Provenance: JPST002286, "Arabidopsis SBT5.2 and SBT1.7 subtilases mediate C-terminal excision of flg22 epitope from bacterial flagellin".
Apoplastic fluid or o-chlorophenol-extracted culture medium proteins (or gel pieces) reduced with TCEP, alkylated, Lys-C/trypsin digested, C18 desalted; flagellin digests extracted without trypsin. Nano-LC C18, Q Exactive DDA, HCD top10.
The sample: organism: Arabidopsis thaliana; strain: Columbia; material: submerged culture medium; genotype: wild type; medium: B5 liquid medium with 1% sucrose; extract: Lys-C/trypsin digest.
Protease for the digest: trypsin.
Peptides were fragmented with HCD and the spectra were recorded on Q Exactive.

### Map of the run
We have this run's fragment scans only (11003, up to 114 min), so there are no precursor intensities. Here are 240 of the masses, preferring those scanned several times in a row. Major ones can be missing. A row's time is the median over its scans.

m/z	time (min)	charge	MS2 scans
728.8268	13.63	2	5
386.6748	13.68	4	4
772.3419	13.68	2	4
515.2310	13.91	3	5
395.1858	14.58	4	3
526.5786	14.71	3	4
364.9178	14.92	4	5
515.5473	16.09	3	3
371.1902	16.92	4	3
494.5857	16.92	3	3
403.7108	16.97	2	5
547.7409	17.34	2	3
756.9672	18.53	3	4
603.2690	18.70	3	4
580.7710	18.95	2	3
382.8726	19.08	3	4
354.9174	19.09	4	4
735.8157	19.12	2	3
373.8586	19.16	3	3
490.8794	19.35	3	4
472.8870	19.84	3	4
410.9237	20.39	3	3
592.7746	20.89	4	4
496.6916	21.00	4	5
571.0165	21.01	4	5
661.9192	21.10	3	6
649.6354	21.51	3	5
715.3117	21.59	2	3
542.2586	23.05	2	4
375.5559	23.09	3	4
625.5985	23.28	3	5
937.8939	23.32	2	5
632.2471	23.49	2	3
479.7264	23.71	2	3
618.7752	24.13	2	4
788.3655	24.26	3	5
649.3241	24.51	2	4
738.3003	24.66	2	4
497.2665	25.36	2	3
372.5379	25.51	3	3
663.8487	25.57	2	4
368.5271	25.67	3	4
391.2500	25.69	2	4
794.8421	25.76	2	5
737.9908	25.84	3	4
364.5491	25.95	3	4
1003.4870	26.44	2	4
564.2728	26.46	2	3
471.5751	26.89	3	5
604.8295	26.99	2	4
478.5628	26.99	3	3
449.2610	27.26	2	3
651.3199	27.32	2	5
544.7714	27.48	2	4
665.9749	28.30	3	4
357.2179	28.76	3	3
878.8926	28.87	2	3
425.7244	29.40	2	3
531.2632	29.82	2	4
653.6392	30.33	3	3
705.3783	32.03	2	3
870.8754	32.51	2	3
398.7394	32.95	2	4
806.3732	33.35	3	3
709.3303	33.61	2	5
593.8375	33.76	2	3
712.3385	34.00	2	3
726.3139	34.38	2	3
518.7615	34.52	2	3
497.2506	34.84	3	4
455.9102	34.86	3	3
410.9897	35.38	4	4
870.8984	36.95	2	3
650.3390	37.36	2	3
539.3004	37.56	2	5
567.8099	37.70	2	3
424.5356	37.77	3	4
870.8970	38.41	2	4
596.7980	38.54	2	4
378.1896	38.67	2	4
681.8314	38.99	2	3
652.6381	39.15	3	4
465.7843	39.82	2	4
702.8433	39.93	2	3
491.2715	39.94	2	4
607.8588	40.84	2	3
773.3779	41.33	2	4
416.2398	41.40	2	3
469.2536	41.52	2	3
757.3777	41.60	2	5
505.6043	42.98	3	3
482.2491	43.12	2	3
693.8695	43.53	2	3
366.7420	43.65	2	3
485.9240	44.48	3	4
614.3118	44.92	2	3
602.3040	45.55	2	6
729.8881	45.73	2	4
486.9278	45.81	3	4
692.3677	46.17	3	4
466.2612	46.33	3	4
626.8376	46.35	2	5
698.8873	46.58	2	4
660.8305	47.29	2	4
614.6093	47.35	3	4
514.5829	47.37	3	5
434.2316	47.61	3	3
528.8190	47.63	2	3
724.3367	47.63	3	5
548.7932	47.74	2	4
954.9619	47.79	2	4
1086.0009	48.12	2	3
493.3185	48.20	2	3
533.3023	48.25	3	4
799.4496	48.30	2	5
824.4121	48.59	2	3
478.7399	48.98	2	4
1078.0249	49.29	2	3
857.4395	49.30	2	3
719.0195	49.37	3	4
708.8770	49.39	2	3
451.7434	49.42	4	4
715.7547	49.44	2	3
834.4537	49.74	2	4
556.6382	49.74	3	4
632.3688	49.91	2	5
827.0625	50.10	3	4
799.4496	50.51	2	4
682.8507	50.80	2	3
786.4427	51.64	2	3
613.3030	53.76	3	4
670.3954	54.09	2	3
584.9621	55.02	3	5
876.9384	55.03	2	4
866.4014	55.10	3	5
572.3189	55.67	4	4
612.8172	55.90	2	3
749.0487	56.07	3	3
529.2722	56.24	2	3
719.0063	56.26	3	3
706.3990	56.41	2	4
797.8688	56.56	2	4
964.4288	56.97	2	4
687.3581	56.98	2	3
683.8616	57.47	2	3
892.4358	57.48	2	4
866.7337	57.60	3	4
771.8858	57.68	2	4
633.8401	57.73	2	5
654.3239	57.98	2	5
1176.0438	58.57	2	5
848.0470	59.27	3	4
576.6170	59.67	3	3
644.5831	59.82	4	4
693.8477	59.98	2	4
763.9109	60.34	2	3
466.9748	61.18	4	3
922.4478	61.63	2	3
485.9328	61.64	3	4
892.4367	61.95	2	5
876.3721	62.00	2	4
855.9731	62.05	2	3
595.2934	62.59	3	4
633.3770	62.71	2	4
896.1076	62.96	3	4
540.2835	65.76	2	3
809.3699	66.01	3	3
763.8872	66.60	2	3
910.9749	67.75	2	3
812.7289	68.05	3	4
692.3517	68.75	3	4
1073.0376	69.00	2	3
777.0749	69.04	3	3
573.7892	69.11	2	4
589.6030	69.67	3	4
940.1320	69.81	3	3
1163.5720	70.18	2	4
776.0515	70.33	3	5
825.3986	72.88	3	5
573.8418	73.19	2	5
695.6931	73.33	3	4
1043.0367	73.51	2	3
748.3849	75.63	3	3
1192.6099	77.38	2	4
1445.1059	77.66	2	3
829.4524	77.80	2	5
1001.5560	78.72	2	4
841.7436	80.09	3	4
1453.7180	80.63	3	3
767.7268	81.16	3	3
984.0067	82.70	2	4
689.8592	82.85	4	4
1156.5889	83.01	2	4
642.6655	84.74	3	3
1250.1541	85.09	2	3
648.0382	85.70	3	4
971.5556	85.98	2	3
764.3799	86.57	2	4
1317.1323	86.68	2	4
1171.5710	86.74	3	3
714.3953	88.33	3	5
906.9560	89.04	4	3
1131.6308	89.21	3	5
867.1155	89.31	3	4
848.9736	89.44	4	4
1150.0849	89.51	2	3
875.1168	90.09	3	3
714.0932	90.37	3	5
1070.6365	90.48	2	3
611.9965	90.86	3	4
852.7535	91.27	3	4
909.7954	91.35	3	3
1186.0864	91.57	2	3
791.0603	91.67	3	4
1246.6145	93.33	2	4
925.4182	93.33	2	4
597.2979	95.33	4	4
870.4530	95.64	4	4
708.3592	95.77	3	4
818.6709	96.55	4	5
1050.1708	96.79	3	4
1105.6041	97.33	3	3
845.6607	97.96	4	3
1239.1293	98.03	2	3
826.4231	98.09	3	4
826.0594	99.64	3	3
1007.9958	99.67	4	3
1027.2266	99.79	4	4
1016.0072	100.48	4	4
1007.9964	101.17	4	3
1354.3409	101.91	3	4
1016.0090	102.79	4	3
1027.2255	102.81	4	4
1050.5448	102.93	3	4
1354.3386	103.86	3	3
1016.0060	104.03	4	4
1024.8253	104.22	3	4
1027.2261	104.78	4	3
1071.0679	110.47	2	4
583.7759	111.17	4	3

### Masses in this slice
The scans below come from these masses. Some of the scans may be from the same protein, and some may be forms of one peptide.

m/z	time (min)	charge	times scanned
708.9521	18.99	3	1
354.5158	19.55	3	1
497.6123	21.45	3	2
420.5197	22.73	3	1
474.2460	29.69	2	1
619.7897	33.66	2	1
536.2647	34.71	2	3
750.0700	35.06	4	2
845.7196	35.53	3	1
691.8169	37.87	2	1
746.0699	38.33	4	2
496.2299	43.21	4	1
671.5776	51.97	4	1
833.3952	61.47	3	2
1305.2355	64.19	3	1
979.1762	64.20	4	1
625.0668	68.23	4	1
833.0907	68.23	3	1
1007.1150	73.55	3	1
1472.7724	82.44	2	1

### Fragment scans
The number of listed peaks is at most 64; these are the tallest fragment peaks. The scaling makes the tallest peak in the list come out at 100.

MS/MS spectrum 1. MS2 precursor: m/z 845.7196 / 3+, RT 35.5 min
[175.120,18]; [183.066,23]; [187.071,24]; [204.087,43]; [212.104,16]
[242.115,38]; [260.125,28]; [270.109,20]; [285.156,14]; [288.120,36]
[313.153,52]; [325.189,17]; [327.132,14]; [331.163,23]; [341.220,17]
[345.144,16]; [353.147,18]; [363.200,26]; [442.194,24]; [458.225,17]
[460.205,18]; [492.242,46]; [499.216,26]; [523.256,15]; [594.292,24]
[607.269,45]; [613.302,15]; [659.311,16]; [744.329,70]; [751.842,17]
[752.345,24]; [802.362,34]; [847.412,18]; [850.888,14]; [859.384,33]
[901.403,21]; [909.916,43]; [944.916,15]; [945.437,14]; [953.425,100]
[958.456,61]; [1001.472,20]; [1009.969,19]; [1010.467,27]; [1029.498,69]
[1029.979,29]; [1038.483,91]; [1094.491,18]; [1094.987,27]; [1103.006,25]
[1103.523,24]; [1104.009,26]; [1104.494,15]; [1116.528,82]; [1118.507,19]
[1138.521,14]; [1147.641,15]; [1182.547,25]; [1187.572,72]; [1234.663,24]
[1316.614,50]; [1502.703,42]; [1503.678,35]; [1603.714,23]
Suggested sequence: TASAEGLSTNTGEEASAITHDETSR, very strong, 99%
Source protein: Membrane steroid-binding protein 2 (MSBP2, Q9M2Z4, Arabidopsis thaliana)
Fragment ions:
ion	m/z
y(18)++	953.43
y(20)++	1038.48
y(10)	1116.53
y(11)	1187.57
y(6)	744.33
y(9)	1029.50
y(8)	958.46
b(4)-H2O	313.15
y(12)	1316.61
y(4)	492.24
y(5)	607.27
y(17)++	909.92
b(3)-H2O	242.12
int SAE	288.12
y(15)++	802.36
y(16)++	859.38
y(20)-NH3++	1029.98
b(3)	260.13
y(21)-NH3++ isotope	1094.99
y(19)++ isotope	1010.47
y(3)	363.20
b(6)-H2O	499.22
y(21)++	1103.01
y(14)++ isotope	752.35
b(5)-H2O	442.19
y(11)++	594.29
int EG	187.07
b(4)	331.16
y(15)	1603.71
y(17)-NH3++	901.40
y(19)-NH3++	1001.47
int SAE-H2O	270.11
y(19)++	1009.97
b(5)	460.21
y(21)-NH3++	1094.49
y(1)	175.12
y(14)++	751.84
int SAEG	345.14
y(18)-NH3++	944.92
y(22)++	1138.52
y(16)-NH3++	850.89

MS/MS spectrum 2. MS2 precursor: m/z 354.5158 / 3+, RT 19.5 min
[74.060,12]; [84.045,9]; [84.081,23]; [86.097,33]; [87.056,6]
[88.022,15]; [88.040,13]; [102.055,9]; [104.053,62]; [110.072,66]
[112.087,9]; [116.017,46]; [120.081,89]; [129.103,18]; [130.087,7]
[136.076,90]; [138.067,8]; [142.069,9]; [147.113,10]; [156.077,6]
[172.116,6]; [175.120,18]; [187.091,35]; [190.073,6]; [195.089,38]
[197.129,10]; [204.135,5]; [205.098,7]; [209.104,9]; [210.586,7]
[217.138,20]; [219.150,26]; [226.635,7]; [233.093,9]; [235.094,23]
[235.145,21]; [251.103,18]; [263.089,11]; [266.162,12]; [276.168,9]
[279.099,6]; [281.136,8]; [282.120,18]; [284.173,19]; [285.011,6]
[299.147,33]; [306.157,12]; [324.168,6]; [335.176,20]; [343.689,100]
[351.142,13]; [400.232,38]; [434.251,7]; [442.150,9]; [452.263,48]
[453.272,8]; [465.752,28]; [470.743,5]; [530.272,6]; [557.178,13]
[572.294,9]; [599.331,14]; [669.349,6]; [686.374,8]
Suggested sequence: MMLPGSNRR, very strong, 98%
Source protein: Proteasome subunit alpha type-3 (PAG1, O23715, Arabidopsis thaliana)
Fragment ions:
ion	m/z
y(6)++	343.69
M immonium	104.05
y(7)++	400.23
L/I immonium	86.10
y(8)++	465.75
a(2)	235.09
y(6)-NH3++	335.18
y(1)	175.12
b(2)	263.09
y(5)-NH3	572.29
R-NH3 immonium	112.09
y(6)	686.37
N immonium	87.06
y(6)-NH3	669.35
Looks chimeric with: HGSC(cam)NYVFPAHK, 4+, precursor 354.92. Ions: y(1) 147.11, b(2) 195.09, b(3) 282.12, y(2) 284.17, b(4) 442.15, y(4) 452.26, y(5) 599.33

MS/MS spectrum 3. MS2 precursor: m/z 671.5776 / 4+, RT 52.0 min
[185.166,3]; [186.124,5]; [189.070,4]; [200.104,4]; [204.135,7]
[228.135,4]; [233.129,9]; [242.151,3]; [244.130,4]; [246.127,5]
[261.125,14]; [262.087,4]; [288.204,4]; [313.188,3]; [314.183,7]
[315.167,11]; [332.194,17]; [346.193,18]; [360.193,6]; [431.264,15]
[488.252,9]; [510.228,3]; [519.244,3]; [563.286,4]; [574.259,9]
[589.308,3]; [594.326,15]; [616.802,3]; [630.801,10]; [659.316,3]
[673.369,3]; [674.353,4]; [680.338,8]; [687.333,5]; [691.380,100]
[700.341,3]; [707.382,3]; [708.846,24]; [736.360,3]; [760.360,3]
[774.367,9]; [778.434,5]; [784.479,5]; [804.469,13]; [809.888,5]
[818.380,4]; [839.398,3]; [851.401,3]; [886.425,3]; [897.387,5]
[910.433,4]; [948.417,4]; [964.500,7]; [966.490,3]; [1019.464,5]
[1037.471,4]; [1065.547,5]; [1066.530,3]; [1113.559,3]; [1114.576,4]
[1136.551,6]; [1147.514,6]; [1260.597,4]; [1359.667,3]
Suggested sequence: GKDKEEC(cam)TAQLVGMATC(cam)LPYVQGK, very strong, 99%
Source protein: Non-specific lipid transfer protein GPI-anchored 13 (LTPG13, O64864, Arabidopsis thaliana)
Fragment ions:
ion	m/z
y(6)	691.38
b(13)++	708.85
y(6)++	346.19
y(3)	332.19
y(5)	594.33
y(4)	431.26
int PY	261.13
y(7)	804.47
y(3)-NH3	315.17
b(11)++	630.80
b(14)++	774.37
b(10)++	574.26
int PYVQ	488.25
int PY-CO	233.13
b(12)++	680.34
y(3)-H2O	314.18
y(2)	204.14
y(8)	964.50
int PYV	360.19
b(10)	1147.51
b(9)	1019.46
b(15)++	809.89
y(9)	1065.55
b(2)	186.12
b(6)	687.33
b(11)	1260.60
y(6)-NH3	674.35
int VQ	228.14
int C(cam)T	262.09
int AQ	200.10
int GM	189.07
int KD	244.13
b(8)	948.42
b(12)	1359.67
int QL	242.15
b(16)-H2O++	851.40
b(9)++	510.23
b(13)-NH3++	700.34
int AQL	313.19

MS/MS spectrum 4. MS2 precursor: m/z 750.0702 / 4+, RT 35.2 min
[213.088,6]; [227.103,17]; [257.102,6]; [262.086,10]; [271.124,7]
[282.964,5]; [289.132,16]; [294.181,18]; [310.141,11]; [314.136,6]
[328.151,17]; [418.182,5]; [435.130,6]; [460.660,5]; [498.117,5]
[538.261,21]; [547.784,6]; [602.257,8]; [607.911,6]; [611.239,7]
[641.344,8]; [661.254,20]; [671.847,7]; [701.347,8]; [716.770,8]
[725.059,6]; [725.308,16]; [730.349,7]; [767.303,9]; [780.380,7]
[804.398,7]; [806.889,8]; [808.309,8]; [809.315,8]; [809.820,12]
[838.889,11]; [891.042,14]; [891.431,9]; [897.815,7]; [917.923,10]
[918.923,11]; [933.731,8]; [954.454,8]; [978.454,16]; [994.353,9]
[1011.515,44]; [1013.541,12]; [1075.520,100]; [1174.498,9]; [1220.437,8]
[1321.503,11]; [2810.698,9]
Suggested sequence: TPEYC(cam)C(cam)SGAHGTPDTC(cam)KPSSYSLM(ox)FK, very strong, 99%
Source protein: At1g75800/T4O12_2 (At1g75800, Q9LQT4, Arabidopsis thaliana)
Fragment ions:
ion	m/z
y(9)	1075.52
y(9)-CH4SO	1011.52
y(9)++	538.26
b(12)++	661.25
y(2)	294.18
int PE	227.10
b(3)	328.15
y(8)	978.45
int C(cam)K	289.13
y(14)++	838.89
b(12)	1321.50
b(3)-H2O	310.14
y(16)++	917.92
int TC(cam)	262.09
y(7)	891.43
b(14)++	767.30
b(11)	1220.44
y(5)	641.34
y(24)+++	933.73
y(14)-CH4SO++	806.89
b(16)++	897.82
y(6)	804.40
int TPD	314.14
int PD	213.09

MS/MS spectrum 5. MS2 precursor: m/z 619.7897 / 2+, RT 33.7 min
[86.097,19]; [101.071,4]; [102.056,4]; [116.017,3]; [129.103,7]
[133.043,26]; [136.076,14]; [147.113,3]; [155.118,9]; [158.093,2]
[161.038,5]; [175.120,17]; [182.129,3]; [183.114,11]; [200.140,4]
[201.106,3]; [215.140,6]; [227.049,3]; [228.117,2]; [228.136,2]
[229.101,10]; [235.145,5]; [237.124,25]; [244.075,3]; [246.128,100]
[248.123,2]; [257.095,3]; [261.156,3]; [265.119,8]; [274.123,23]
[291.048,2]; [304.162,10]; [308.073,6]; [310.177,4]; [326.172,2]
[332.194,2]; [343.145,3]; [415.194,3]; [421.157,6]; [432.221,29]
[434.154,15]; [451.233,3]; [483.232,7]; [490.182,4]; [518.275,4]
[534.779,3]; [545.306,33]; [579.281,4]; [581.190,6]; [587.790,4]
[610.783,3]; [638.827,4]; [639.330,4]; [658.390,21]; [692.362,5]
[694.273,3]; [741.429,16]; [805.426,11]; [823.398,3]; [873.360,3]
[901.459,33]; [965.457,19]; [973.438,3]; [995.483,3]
Suggested sequence: C(cam)LC(cam)M(ox)IIQER, very strong, 99%
Source protein: Non-specific lipid transfer protein GPI-anchored 13 (LTPG13, O64864, Arabidopsis thaliana)
Fragment ions:
ion	m/z
a(2)	246.13
y(4)	545.31
y(7)-CH4SO	901.46
y(3)	432.22
a(1)	133.04
b(2)	274.12
y(5)	658.39
y(7)	965.46
L/I immonium	86.10
y(1)	175.12
y(6)-CH4SO	741.43
b(3)	434.15
y(6)	805.43
y(2)	304.16
y(7)++	483.23
int LC(cam)M(ox)	421.16
b(4)	581.19
int C(cam)M(ox)	308.07
precursor-CH4SO++	587.79
E immonium	102.06
Q immonium	101.07
y(3)-NH3	415.19
precursor-H2O++	610.78
b(5)	694.27
y(7)-CH4SO++	451.23
y(1)-NH3	158.09

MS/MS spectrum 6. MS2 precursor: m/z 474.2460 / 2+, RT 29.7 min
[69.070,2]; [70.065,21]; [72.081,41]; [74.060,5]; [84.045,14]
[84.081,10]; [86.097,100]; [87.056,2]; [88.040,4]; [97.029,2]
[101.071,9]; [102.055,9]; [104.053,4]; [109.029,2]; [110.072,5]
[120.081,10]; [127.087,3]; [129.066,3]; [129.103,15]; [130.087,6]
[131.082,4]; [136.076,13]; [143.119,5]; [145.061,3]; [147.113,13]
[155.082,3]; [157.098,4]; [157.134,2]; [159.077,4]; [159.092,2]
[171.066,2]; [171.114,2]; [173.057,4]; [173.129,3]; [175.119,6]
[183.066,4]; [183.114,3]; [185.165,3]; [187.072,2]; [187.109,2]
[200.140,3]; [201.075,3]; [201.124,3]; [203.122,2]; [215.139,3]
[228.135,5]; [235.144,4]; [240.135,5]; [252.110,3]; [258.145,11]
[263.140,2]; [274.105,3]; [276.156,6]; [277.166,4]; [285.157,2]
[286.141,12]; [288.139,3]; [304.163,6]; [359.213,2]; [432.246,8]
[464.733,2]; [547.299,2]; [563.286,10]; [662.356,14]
Suggested sequence: DGIVMGVEK, very strong, 99%
Source protein: Proteasome subunit alpha type-3 (PAG1, O23715, Arabidopsis thaliana)
Fragment ions:
ion	m/z
L/I immonium	86.10
V immonium	72.08
y(1)-H2O	129.10
E-H2O immonium	84.05
y(6)	662.36
y(1)	147.11
b(3)	286.14
a(3)	258.15
y(5)	563.29
K-NH3 immonium	84.08
E immonium	102.06
y(4)	432.25
y(1)-NH3	130.09
y(2)	276.16
int GI-CO	143.12
int GV	157.10
a(1)	88.04
M immonium	104.05
b(2)	173.06
int VMG	288.14
a(2)	145.06
int GI	171.11

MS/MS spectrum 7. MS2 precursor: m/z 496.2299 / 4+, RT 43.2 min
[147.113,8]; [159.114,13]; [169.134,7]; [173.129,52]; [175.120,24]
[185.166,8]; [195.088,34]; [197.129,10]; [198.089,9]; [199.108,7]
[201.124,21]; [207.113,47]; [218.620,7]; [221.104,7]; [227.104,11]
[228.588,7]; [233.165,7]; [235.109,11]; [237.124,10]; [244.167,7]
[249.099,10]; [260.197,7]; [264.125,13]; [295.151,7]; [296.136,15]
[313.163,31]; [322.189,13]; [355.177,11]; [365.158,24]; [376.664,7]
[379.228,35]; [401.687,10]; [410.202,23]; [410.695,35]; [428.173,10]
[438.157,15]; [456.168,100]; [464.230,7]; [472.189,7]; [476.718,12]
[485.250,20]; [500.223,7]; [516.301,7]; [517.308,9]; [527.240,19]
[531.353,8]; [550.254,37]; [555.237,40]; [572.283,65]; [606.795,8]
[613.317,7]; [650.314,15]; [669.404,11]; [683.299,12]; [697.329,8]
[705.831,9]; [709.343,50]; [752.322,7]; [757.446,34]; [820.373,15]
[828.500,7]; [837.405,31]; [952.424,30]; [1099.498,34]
Suggested sequence: HGTC(cam)VQSIFDQHSYFR, very strong, 99%
Source protein: Ribonuclease T2 family protein (At1g14210, F4HUG9, Arabidopsis thaliana)
Fragment ions:
ion	m/z
b(4)	456.17
y(4)	572.28
int SI-CO	173.13
y(5)	709.34
b(5)	555.24
y(8)++	550.25
y(6)-NH3++	410.70
b(2)	195.09
y(8)	1099.50
y(6)	837.41
y(7)	952.42
y(1)	175.12
y(6)-H2O++	410.20
int SI	201.12
y(3)	485.25
a(5)	527.24
b(4)-H2O	438.16
y(10)++	650.31
y(6)-NH3	820.37
b(3)	296.14
y(2)	322.19
y(7)++	476.72
b(6)	683.30
y(5)++	355.18
a(4)	428.17
y(11)-NH3++	705.83
y(9)++	606.80
b(7)-H2O	752.32
b(7)-H2O++	376.66
b(4)++	228.59

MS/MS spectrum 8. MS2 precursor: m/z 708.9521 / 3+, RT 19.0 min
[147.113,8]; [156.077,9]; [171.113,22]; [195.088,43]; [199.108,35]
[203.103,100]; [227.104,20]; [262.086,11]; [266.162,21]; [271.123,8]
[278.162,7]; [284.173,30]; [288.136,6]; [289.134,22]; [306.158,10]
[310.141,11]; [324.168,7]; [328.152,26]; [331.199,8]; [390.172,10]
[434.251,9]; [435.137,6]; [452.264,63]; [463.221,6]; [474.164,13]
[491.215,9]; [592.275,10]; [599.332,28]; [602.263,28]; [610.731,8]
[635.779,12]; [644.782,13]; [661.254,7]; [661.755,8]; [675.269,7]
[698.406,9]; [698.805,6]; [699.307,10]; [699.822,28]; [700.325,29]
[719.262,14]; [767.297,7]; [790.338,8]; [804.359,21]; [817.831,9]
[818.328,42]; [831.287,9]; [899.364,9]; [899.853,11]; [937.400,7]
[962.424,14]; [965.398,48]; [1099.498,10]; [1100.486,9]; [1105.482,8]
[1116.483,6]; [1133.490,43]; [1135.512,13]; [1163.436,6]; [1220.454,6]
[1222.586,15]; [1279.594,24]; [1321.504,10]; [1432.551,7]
Against scan 4, the neutral mass is about 872.42 Da lighter. Recurring here: scan 4's b(3), b(11), b(12), b(12)++ and b(14)++. Shifted by that mass: scan 4's y(9) to 203.10 (y(2) here).
Suggested sequence: TPEYC(cam)C(cam)SGAHGTPDTC(cam)KPS, very strong, 99%
Source protein: At1g75800/T4O12_2 (At1g75800, Q9LQT4, Arabidopsis thaliana)
Fragment ions:
ion	m/z
y(2)	203.10
b(2)	199.11
int PDTC(cam)K	602.26
b(3)	328.15
a(2)	171.11
y(7)	804.36
y(9)	962.42
b(3)-H2O	310.14
y(10)	1099.50
y(5)	592.28
b(12)	1321.50
y(15)++	817.83
b(4)	491.22
y(16)++	899.36
b(12)++ isotope	661.76
y(3)	331.20
b(11)++	610.73
y(18)+++	675.27
b(14)++	767.30
b(12)++	661.25
b(11)	1220.45
b(10)	1163.44
a(4)	463.22

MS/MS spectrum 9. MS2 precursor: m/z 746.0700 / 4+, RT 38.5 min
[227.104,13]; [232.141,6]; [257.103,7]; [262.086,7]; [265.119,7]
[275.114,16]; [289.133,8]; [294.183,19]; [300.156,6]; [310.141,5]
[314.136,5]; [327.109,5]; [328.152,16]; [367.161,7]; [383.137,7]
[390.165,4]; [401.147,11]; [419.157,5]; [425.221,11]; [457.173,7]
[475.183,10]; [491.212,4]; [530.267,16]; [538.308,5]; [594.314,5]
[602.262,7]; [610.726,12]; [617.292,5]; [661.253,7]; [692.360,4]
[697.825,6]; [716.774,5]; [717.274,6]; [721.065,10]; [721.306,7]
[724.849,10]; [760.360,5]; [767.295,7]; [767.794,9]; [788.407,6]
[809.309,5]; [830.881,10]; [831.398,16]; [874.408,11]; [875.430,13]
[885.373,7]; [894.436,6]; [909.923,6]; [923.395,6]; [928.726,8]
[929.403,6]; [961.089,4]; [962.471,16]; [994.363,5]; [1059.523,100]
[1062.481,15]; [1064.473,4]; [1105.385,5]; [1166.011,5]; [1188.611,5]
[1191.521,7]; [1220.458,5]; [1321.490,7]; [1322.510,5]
Relative to scan 4, this peptide measures about 16.00 Da lighter. The peaks in common include scan 4's b(3), b(11), b(12), b(12)++, b(14)++ and y(2). Moved by the same mass, divided by the ion's charge: scan 4's y(6) to 788.41, y(7) to 875.43, y(8) to 962.47, y(9) to 1059.52, y(9)++ to 530.27.
Suggested sequence: TPEYC(cam)C(cam)SGAHGTPDTC(cam)KPSSYSLMFK, very strong, 99%
Source protein: At1g75800/T4O12_2 (At1g75800, Q9LQT4, Arabidopsis thaliana)
Fragment ions:
ion	m/z
y(9)	1059.52
y(2)	294.18
y(9)++	530.27
y(8)	962.47
b(3)	328.15
y(7)	875.43
int PE	227.10
b(11)++	610.73
y(3)	425.22
y(14)++	830.88
y(12)++	724.85
b(14)++ isotope	767.79
int C(cam)K	289.13
b(14)++	767.30
int TC(cam)	262.09
b(12)	1321.49
int PDTC(cam)K	602.26
y(23)+++	885.37
b(12)++	661.25
a(3)	300.16
y(16)++	909.92
y(6)	788.41
int TPD	314.14
b(3)-H2O	310.14
y(21)++	1166.01
y(4)	538.31
y(10)++	594.31
b(11)	1220.46
int PEY	390.17
b(4)	491.21

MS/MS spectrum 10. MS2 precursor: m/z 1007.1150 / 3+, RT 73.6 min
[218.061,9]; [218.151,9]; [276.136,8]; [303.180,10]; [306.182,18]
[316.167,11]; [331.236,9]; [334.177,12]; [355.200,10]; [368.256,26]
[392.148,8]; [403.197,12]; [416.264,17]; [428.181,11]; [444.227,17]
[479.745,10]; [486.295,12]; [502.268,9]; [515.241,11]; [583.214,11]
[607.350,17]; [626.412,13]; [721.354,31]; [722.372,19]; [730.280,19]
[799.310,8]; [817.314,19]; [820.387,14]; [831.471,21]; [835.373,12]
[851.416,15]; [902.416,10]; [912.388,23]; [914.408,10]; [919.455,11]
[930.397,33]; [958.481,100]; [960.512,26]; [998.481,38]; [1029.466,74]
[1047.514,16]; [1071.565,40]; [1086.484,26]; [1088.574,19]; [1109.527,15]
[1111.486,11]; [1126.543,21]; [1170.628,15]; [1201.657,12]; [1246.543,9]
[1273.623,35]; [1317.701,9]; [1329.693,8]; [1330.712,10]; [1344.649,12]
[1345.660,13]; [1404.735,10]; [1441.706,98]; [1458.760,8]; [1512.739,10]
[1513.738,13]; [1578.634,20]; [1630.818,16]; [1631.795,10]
Suggested sequence: DSENHFSLVGC(cam)TC(cam)APAFQFEDFELAK, very strong, 99%
Source protein: F14D16.29 (Q9LMB4, Arabidopsis thaliana)
Fragment ions:
ion	m/z
y(12)	1441.71
b(9)	1029.47
y(8)	998.48
y(10)	1273.62
b(8)	930.40
y(12)++	721.35
b(10)	1086.48
b(8)-H2O	912.39
y(9)	1126.54
b(14)	1578.63
b(7)	817.31
y(6)	722.37
b(6)	730.28
int PAFQ	444.23
y(5)	607.35
y(7)	851.42
y(9)-NH3	1109.53
y(11) isotope	1345.66
y(13) isotope	1513.74
y(11)	1344.65
b(5)	583.21
b(9)++	515.24
int PAF	316.17
y(13)	1512.74
y(2)	218.15
y(3)	331.24
int GC(cam)	218.06
int FED	392.15
b(7)-H2O	799.31
int FQ	276.14

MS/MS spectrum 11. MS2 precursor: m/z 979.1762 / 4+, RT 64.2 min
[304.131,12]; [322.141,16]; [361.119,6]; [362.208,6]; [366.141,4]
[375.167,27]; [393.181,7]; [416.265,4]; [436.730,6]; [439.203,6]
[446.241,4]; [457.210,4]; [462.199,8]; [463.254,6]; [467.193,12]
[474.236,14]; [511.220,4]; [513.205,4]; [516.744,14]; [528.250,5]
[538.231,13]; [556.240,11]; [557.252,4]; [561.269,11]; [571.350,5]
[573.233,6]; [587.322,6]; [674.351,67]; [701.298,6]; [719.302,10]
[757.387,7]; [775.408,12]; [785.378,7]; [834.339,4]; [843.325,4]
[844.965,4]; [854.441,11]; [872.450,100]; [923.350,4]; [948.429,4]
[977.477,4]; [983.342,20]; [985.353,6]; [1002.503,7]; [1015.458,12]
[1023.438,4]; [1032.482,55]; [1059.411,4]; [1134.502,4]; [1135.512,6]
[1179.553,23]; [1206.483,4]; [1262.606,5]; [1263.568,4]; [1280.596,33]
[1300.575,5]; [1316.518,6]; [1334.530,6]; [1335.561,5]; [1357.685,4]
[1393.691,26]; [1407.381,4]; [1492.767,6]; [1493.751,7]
Suggested sequence: AYSYAYDDQSSTFTC(cam)AESPNYVITFC(cam)PTPNTSQK, strong, 90%
Source protein: At1g75800/T4O12_2 (At1g75800, Q9LQT4, Arabidopsis thaliana)
Fragment ions:
ion	m/z
y(8)	872.45
y(6)	674.35
y(9)	1032.48
y(11)	1280.60
int PNY	375.17
y(12)	1393.69
y(10)	1179.55
b(3)	322.14
int PNYV	474.24
y(9)++	516.74
b(5)-H2O	538.23
y(9)-NH3	1015.46
b(4)-H2O	467.19
b(3)-H2O	304.13
y(7)	775.41
b(5)	556.24
y(8)-H2O	854.44
b(6)	719.30
int SPNY	462.20
y(7)-H2O	757.39
int PNYVI	587.32
b(6)-H2O	701.30
y(8)++	436.73
y(3)	362.21
int C(cam)AE	361.12
y(4)	463.25
y(13)	1492.77
b(12)-H2O	1334.53
y(11)-H2O	1262.61
a(5)	528.25
b(7)	834.34
b(9)-H2O	1059.41
y(17)++	977.48
y(11)-NH3	1263.57

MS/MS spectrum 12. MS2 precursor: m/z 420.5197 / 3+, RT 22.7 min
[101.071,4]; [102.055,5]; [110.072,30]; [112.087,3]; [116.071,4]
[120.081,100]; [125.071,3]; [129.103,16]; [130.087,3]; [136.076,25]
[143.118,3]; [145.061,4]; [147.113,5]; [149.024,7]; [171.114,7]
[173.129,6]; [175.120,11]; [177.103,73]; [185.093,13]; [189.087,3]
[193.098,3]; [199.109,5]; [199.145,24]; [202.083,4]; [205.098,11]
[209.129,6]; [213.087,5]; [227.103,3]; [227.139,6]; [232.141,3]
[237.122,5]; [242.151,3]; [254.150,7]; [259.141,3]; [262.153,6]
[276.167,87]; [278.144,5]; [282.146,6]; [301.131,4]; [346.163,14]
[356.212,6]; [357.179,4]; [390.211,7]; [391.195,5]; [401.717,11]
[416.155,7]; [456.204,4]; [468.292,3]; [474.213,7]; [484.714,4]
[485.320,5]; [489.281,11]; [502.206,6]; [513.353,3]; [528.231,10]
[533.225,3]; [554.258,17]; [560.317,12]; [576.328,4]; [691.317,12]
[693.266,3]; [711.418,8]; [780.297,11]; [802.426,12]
Suggested sequence: GFSGGYHYDTR, very strong, 99%
Source protein: DUF7705 domain-containing protein (At2g47010, A0A654F3W9, Arabidopsis thaliana)
Fragment ions:
ion	m/z
F immonium	120.08
y(2)	276.17
a(2)	177.10
H immonium	110.07
Y immonium	136.08
y(4)	554.26
y(5)++	346.16
y(5)	691.32
y(1)	175.12
b(2)	205.10
y(9)++	528.23
int HYD	416.16
y(3)	391.20
int SGG	202.08
y(8)++	484.71
y(7)++	456.20
int SG	145.06
int YH	301.13
R-NH3 immonium	112.09
y(2)-NH3	259.14

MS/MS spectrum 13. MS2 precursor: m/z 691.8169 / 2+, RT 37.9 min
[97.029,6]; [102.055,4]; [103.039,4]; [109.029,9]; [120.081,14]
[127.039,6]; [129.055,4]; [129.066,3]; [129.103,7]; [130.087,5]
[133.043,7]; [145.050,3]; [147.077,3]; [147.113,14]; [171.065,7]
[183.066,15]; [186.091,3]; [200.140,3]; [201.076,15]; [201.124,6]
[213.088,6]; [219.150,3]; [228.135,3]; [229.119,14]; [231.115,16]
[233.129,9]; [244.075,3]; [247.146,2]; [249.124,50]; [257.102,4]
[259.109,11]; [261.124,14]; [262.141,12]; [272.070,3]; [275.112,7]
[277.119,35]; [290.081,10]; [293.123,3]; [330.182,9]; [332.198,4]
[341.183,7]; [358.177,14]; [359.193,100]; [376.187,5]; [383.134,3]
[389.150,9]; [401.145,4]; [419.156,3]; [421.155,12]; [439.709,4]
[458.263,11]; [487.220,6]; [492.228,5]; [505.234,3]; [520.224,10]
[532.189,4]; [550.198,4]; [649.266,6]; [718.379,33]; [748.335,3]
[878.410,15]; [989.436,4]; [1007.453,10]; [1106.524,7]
Suggested sequence: EFVEC(cam)PYVPDK, very strong, 99%
Source protein: Ribonuclease T2 family protein (At1g14210, F4HUG9, Arabidopsis thaliana)
Fragment ions:
ion	m/z
y(3)	359.19
a(2)	249.12
b(2)	277.12
y(6)	718.38
y(7)	878.41
F immonium	120.08
b(3)-H2O	358.18
y(1)	147.11
int VE	229.12
int PY	261.12
int C(cam)PY	421.16
y(2)	262.14
y(4)	458.26
b(2)-H2O	259.11
int EC(cam)	290.08
int C(cam)PYV	520.22
y(8)	1007.45
int VEC(cam)	389.15
int PY-CO	233.13
C(cam) immonium	133.04
y(3)-H2O	341.18
y(1)-H2O	129.10
y(9)	1106.52
int PD	213.09
b(4)-H2O	487.22
int VE-CO	201.12
b(3)	376.19
y(1)-NH3	130.09
a(1)	102.06
y(7)++	439.71
y(8)-H2O	989.44
int EC(cam)PY	550.20
int EC(cam)-H2O	272.07
int FV-CO	219.15
b(4)	505.23
int FV	247.15

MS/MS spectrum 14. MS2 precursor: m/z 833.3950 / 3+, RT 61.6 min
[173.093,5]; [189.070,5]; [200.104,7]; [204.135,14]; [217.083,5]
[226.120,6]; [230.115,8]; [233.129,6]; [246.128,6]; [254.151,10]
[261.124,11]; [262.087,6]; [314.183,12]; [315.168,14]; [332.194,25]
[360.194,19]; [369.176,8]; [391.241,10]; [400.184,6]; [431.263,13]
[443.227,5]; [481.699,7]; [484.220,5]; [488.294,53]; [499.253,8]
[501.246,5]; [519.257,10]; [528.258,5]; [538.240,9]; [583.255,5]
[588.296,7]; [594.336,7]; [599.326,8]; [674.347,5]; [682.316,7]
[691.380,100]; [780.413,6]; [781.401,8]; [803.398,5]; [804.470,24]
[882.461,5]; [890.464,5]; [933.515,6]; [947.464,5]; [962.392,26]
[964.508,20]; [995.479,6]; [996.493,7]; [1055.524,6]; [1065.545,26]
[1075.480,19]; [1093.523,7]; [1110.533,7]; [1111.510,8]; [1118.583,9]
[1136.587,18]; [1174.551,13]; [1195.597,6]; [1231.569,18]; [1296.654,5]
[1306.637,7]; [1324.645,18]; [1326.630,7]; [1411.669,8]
Against scan 3, this peptide measures about 185.12 Da lighter. Recurring here: that scan's y(2), y(3), y(4), y(6), y(7) and y(9). Shifted by that mass, divided by the ion's charge: that scan's b(10) to 962.39 (b(8) here), b(10)++ to 481.70 (b(8)++ here), b(11) to 1075.48 (b(9) here), b(11)++ to 538.24 (b(9)++ here), b(12) to 1174.55 (b(10) here).
Suggested sequence: DKEEC(cam)TAQLVGMATC(cam)LPYVQGK, very strong, 99%
Source protein: Non-specific lipid transfer protein GPI-anchored 13 (LTPG13, O64864, Arabidopsis thaliana)
Fragment ions:
ion	m/z
y(6)	691.38
y(9)	1065.55
b(8)	962.39
y(3)	332.19
y(7)	804.47
b(9)	1075.48
int PYV	360.19
y(10)	1136.59
b(11)	1231.57
y(12)	1324.65
y(3)-NH3	315.17
y(2)	204.14
y(4)	431.26
b(10)	1174.55
y(3)-H2O	314.18
int PY	261.12
b(9)++	538.24
y(10)-H2O	1118.58
b(8)++	481.70
y(12)-H2O	1306.64
int AQ	200.10
int PY-CO	233.13
b(2)-H2O	226.12
int C(cam)T	262.09
int GM	189.07
y(6)-NH3	674.35
int TA	173.09
y(8)-NH3	947.46

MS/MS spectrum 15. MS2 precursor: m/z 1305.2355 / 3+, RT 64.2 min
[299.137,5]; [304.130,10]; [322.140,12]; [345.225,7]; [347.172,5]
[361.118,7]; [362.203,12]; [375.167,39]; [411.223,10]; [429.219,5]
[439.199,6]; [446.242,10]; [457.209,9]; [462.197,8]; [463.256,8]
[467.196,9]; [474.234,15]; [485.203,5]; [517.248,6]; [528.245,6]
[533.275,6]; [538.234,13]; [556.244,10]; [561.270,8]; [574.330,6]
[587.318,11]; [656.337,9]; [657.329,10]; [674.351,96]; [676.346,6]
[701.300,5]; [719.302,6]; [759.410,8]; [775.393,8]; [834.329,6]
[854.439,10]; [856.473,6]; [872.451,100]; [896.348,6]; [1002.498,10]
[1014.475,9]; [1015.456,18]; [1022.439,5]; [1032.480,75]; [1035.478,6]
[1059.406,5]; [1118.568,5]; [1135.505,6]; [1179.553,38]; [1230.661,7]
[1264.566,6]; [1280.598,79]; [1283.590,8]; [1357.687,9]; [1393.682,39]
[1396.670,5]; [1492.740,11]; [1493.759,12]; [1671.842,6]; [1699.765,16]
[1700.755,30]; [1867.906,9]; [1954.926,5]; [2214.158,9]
The same neutral mass as scan 11, at another charge and at about the same time. Shared peaks include scan 11's y(6), y(7), y(8), y(9), y(10), y(11), y(12) and y(13).
Suggested sequence: AYSYAYDDQSSTFTC(cam)AESPNYVITFC(cam)PTPNTSQK, strong, 90%
Source protein: At1g75800/T4O12_2 (At1g75800, Q9LQT4, Arabidopsis thaliana)
Fragment ions:
ion	m/z
y(8)	872.45
y(6)	674.35
y(11)	1280.60
y(9)	1032.48
y(12)	1393.68
int PNY	375.17
y(10)	1179.55
y(9)-NH3	1015.46
int PNYV	474.23
b(5)-H2O	538.23
y(3)	362.20
b(3)	322.14
y(13)	1492.74
int PNYVI	587.32
y(8)-H2O	854.44
b(3)-H2O	304.13
b(5)	556.24
y(6)-NH3	657.33
y(9)-H2O	1014.48
y(6)-H2O	656.34
b(4)-H2O	467.20
a(4)	457.21
y(7)	775.39
int SPNY	462.20
y(4)	463.26
int C(cam)AE	361.12
b(6)	719.30
b(7)	834.33
a(5)	528.25
int SPN	299.14
b(9)-H2O	1059.41
b(6)-H2O	701.30
b(4)	485.20

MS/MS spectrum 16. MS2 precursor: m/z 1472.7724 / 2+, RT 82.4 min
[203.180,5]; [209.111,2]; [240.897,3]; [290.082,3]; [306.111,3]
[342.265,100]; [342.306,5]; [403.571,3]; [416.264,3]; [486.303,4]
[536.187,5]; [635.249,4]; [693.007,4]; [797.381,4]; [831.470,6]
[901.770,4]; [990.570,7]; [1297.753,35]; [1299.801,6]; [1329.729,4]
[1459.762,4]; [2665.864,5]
Suggested sequence: C(cam)EYTVWPGLLSNAGVPPLPTTGFVLQK, weak, 60%; alternatively something else, weak, 40%
Source protein: At1g75800/T4O12_2 (At1g75800, Q9LQT4, Arabidopsis thaliana), if the peptide is right
Fragment ions:
ion	m/z
y(12)	1297.75
y(9)	990.57
b(4)-H2O	536.19
b(5)-H2O	635.25
b(2)	290.08

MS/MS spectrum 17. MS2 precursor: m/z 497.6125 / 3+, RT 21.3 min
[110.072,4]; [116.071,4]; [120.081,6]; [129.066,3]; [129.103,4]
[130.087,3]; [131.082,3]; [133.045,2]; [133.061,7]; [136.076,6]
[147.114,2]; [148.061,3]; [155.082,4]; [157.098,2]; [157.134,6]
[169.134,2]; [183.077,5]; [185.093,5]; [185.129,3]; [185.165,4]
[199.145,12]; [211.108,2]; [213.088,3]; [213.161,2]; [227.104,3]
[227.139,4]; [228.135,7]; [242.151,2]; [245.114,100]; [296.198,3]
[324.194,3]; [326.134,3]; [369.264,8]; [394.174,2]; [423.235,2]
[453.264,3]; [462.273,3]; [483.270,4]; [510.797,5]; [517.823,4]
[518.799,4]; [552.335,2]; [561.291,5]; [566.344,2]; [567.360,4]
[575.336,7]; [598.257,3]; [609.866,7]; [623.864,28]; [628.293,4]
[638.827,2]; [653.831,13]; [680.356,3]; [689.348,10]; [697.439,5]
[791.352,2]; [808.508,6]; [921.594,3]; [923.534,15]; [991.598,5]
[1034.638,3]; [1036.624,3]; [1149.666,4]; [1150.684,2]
Suggested sequence: no confident match

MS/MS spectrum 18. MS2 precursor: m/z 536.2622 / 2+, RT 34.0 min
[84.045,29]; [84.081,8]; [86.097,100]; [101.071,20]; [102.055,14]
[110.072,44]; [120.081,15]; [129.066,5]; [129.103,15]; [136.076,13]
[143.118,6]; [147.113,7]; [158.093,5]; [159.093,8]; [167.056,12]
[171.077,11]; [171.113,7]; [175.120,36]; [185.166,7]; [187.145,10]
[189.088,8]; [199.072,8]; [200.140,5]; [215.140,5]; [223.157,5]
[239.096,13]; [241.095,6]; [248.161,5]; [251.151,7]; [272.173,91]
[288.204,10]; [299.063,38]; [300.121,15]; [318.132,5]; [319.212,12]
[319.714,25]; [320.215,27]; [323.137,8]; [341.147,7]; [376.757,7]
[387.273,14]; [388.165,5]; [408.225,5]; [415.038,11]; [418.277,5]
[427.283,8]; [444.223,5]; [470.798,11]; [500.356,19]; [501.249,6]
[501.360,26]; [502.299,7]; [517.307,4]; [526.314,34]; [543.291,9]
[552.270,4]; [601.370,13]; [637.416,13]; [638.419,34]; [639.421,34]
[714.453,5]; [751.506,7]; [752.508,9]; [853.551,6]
Suggested sequence: LGDGWVGDPR, very strong, 99%
Source protein: DUF7705 domain-containing protein (At2g47010, A0A654F3W9, Arabidopsis thaliana)
Fragment ions:
ion	m/z
L/I immonium	86.10
y(2)	272.17
y(1)	175.12
y(5)	543.29
W immonium	159.09
b(2)	171.11
a(2)	143.12
y(1)-NH3	158.09
y(4)	444.22

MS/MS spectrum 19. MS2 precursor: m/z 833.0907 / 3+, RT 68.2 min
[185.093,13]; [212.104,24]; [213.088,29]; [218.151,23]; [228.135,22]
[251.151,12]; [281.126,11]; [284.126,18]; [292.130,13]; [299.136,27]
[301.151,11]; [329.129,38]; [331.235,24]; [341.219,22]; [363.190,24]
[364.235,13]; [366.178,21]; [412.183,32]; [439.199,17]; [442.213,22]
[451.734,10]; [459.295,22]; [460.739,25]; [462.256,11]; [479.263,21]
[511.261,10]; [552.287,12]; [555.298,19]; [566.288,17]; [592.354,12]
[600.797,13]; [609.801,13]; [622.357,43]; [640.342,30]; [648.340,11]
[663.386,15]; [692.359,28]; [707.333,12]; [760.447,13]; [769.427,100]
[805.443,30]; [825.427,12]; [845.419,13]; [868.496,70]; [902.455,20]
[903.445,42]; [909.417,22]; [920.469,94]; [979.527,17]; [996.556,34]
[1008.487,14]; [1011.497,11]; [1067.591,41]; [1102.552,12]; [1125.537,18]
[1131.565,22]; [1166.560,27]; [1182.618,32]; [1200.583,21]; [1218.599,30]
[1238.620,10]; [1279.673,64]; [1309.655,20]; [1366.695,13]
Suggested sequence: C(cam)PALLHLDPNSPDAQVFYQLAK, very strong, 99%
Source protein: Non-specific lipid transfer protein GPI-anchored 13 (LTPG13, O64864, Arabidopsis thaliana) (or a close relative)
Fragment ions:
ion	m/z
y(6)	769.43
b(8)	920.47
y(7)	868.50
y(11)	1279.67
y(5)	622.36
y(9)	1067.59
b(3)	329.13
y(8)	996.56
y(10)	1182.62
int PDAQ	412.18
y(11)++	640.34
b(11)	1218.60
b(7)	805.44
int DP	213.09
b(6)	692.36
int PNS	299.14
b(8)++	460.74
int PN	212.10
y(3)	331.24
y(2)	218.15
int QV	228.14
y(4)	459.30
b(4)	442.21
b(10)	1131.57
int HLD	366.18
int LHLD	479.26
b(11)-H2O	1200.58
b(8)-H2O	902.46
b(5)	555.30
int PDA	284.13
int FYQ	439.20
b(10)++	566.29
y(8)-NH3	979.53
int YQ	292.13
b(11)++	609.80
b(11)-H2O++	600.80
y(12)	1366.70
int SP	185.09
int LLH	364.24
b(13)-NH3++	707.33
int LH	251.15
int FYQL	552.29
int PNS-H2O	281.13
b(8)-H2O++	451.73

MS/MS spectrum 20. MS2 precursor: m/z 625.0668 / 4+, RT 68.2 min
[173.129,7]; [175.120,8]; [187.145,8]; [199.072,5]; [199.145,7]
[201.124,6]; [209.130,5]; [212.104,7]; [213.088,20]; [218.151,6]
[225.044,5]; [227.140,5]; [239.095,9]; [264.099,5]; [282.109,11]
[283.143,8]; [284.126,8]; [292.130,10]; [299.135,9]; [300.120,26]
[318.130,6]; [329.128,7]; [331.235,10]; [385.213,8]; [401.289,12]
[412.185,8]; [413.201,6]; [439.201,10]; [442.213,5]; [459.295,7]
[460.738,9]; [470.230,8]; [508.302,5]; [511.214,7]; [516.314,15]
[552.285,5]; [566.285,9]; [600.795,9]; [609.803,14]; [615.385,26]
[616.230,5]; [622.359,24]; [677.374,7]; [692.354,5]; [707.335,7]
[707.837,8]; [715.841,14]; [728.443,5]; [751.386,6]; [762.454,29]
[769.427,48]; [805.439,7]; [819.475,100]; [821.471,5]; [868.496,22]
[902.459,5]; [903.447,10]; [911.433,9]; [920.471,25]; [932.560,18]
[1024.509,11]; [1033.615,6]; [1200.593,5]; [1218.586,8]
The same neutral mass as scan 19, in a different charge state and at about the same time. Shared peaks include that scan's b(11), b(11)++, y(2), y(3), y(4), y(5), y(6) and y(7).
Suggested sequence: C(cam)PALLHLDPNSPDAQVFYQLAK, very strong, 99%
Source protein: Non-specific lipid transfer protein GPI-anchored 13 (LTPG13, O64864, Arabidopsis thaliana) (or a close relative)
Fragment ions:
ion	m/z
y(6)	769.43
int SPD	300.12
b(8)	920.47
y(5)	622.36
y(7)	868.50
b(13)++	715.84
b(11)++	609.80
int SPD-H2O	282.11
int FYQ	439.20
y(3)	331.24
y(16)++	903.45
b(11)-H2O++	600.80
b(10)++	566.29
b(8)++	460.74
int PNS	299.14
y(6)++	385.21
int PDAQ	412.19
int PDA	284.13
b(11)	1218.59
b(13)-NH3++ isotope	707.84
b(3)	329.13
b(13)-NH3++	707.34
b(7)	805.44
int PNSPD	511.21
y(4)	459.30
y(2)	218.15
y(2)-NH3	201.12
b(8)-H2O	902.46
b(4)	442.21
b(11)-H2O	1200.59
int FYQL	552.29
b(6)	692.35
Looks chimeric with: ESTLGFVDLLR, 2+, precursor 625.34. Ions: y(1) 175.12, b(3) 318.13, y(3) 401.29, y(4) 516.31, y(5) 615.39, y(6) 762.45, y(7) 819.48, y(8) 932.56

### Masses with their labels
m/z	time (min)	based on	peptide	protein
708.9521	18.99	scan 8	TPEYC(cam)C(cam)SGAHGTPDTC(cam)KPS	At1g75800/T4O12_2 (Q9LQT4)
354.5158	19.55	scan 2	MMLPGSNRR	PAG1
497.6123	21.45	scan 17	unknown	-
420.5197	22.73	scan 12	GFSGGYHYDTR	DUF7705 domain-containing protein (A0A654F3W9)
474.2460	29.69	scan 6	DGIVMGVEK	PAG1
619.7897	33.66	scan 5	C(cam)LC(cam)M(ox)IIQER	LTPG13
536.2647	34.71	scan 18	LGDGWVGDPR	DUF7705 domain-containing protein (A0A654F3W9)
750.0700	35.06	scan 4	TPEYC(cam)C(cam)SGAHGTPDTC(cam)KPSSYSLM(ox)FK	At1g75800/T4O12_2 (Q9LQT4)
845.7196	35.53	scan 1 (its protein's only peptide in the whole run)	TASAEGLSTNTGEEASAITHDETSR	MSBP2 (rests on one peptide)
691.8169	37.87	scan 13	EFVEC(cam)PYVPDK	Ribonuclease T2 family protein (F4HUG9)
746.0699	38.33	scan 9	TPEYC(cam)C(cam)SGAHGTPDTC(cam)KPSSYSLMFK	At1g75800/T4O12_2 (Q9LQT4)
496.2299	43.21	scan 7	HGTC(cam)VQSIFDQHSYFR	Ribonuclease T2 family protein (F4HUG9)
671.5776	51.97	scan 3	GKDKEEC(cam)TAQLVGMATC(cam)LPYVQGK	LTPG13
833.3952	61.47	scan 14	DKEEC(cam)TAQLVGMATC(cam)LPYVQGK	LTPG13
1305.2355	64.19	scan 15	AYSYAYDDQSSTFTC(cam)AESPNYVITFC(cam)PTPNTSQK	At1g75800/T4O12_2 (Q9LQT4)
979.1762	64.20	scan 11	AYSYAYDDQSSTFTC(cam)AESPNYVITFC(cam)PTPNTSQK	At1g75800/T4O12_2 (Q9LQT4)
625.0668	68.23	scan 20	C(cam)PALLHLDPNSPDAQVFYQLAK	LTPG13 (or a close relative)
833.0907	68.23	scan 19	C(cam)PALLHLDPNSPDAQVFYQLAK	LTPG13 (or a close relative)
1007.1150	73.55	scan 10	DSENHFSLVGC(cam)TC(cam)APAFQFEDFELAK	F14D16.29 (Q9LMB4)
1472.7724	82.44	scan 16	C(cam)EYTVWPGLLSNAGVPPLPTTGFVLQK (uncertain)	At1g75800/T4O12_2 (Q9LQT4), if the peptide is right

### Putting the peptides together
- Scans 2 and 6: 2 peptides of Proteasome subunit alpha type-3 (PAG1, O23715, Arabidopsis thaliana). These scans cover residues 44-52 and 58-66 of its 249 residues.
- Scans 3, 5, 14, 19 and 20: 4 peptides of Non-specific lipid transfer protein GPI-anchored 13 (LTPG13, O64864, Arabidopsis thaliana). These scans cover residues 30-53, 75-83 and 113-134 of its 205 residues. 1 of the peptides could also come from a close relative.
- Scans 4, 8, 9, 11 and 15: 3 peptides of At1g75800/T4O12_2 (At1g75800, Q9LQT4, Arabidopsis thaliana). These scans cover residues 191-216 and 222-255 of its 330 residues. Scan 16 may belong here too.
- Scans 7 and 13: 2 peptides of Ribonuclease T2 family protein (At1g14210, F4HUG9, Arabidopsis thaliana). These scans cover residues 121-136 and 207-217 of its 247 residues.
- Scans 12 and 18: 2 peptides of DUF7705 domain-containing protein (At2g47010, A0A654F3W9, Arabidopsis thaliana). These scans cover residues 266-276 and 427-436 of its 493 residues.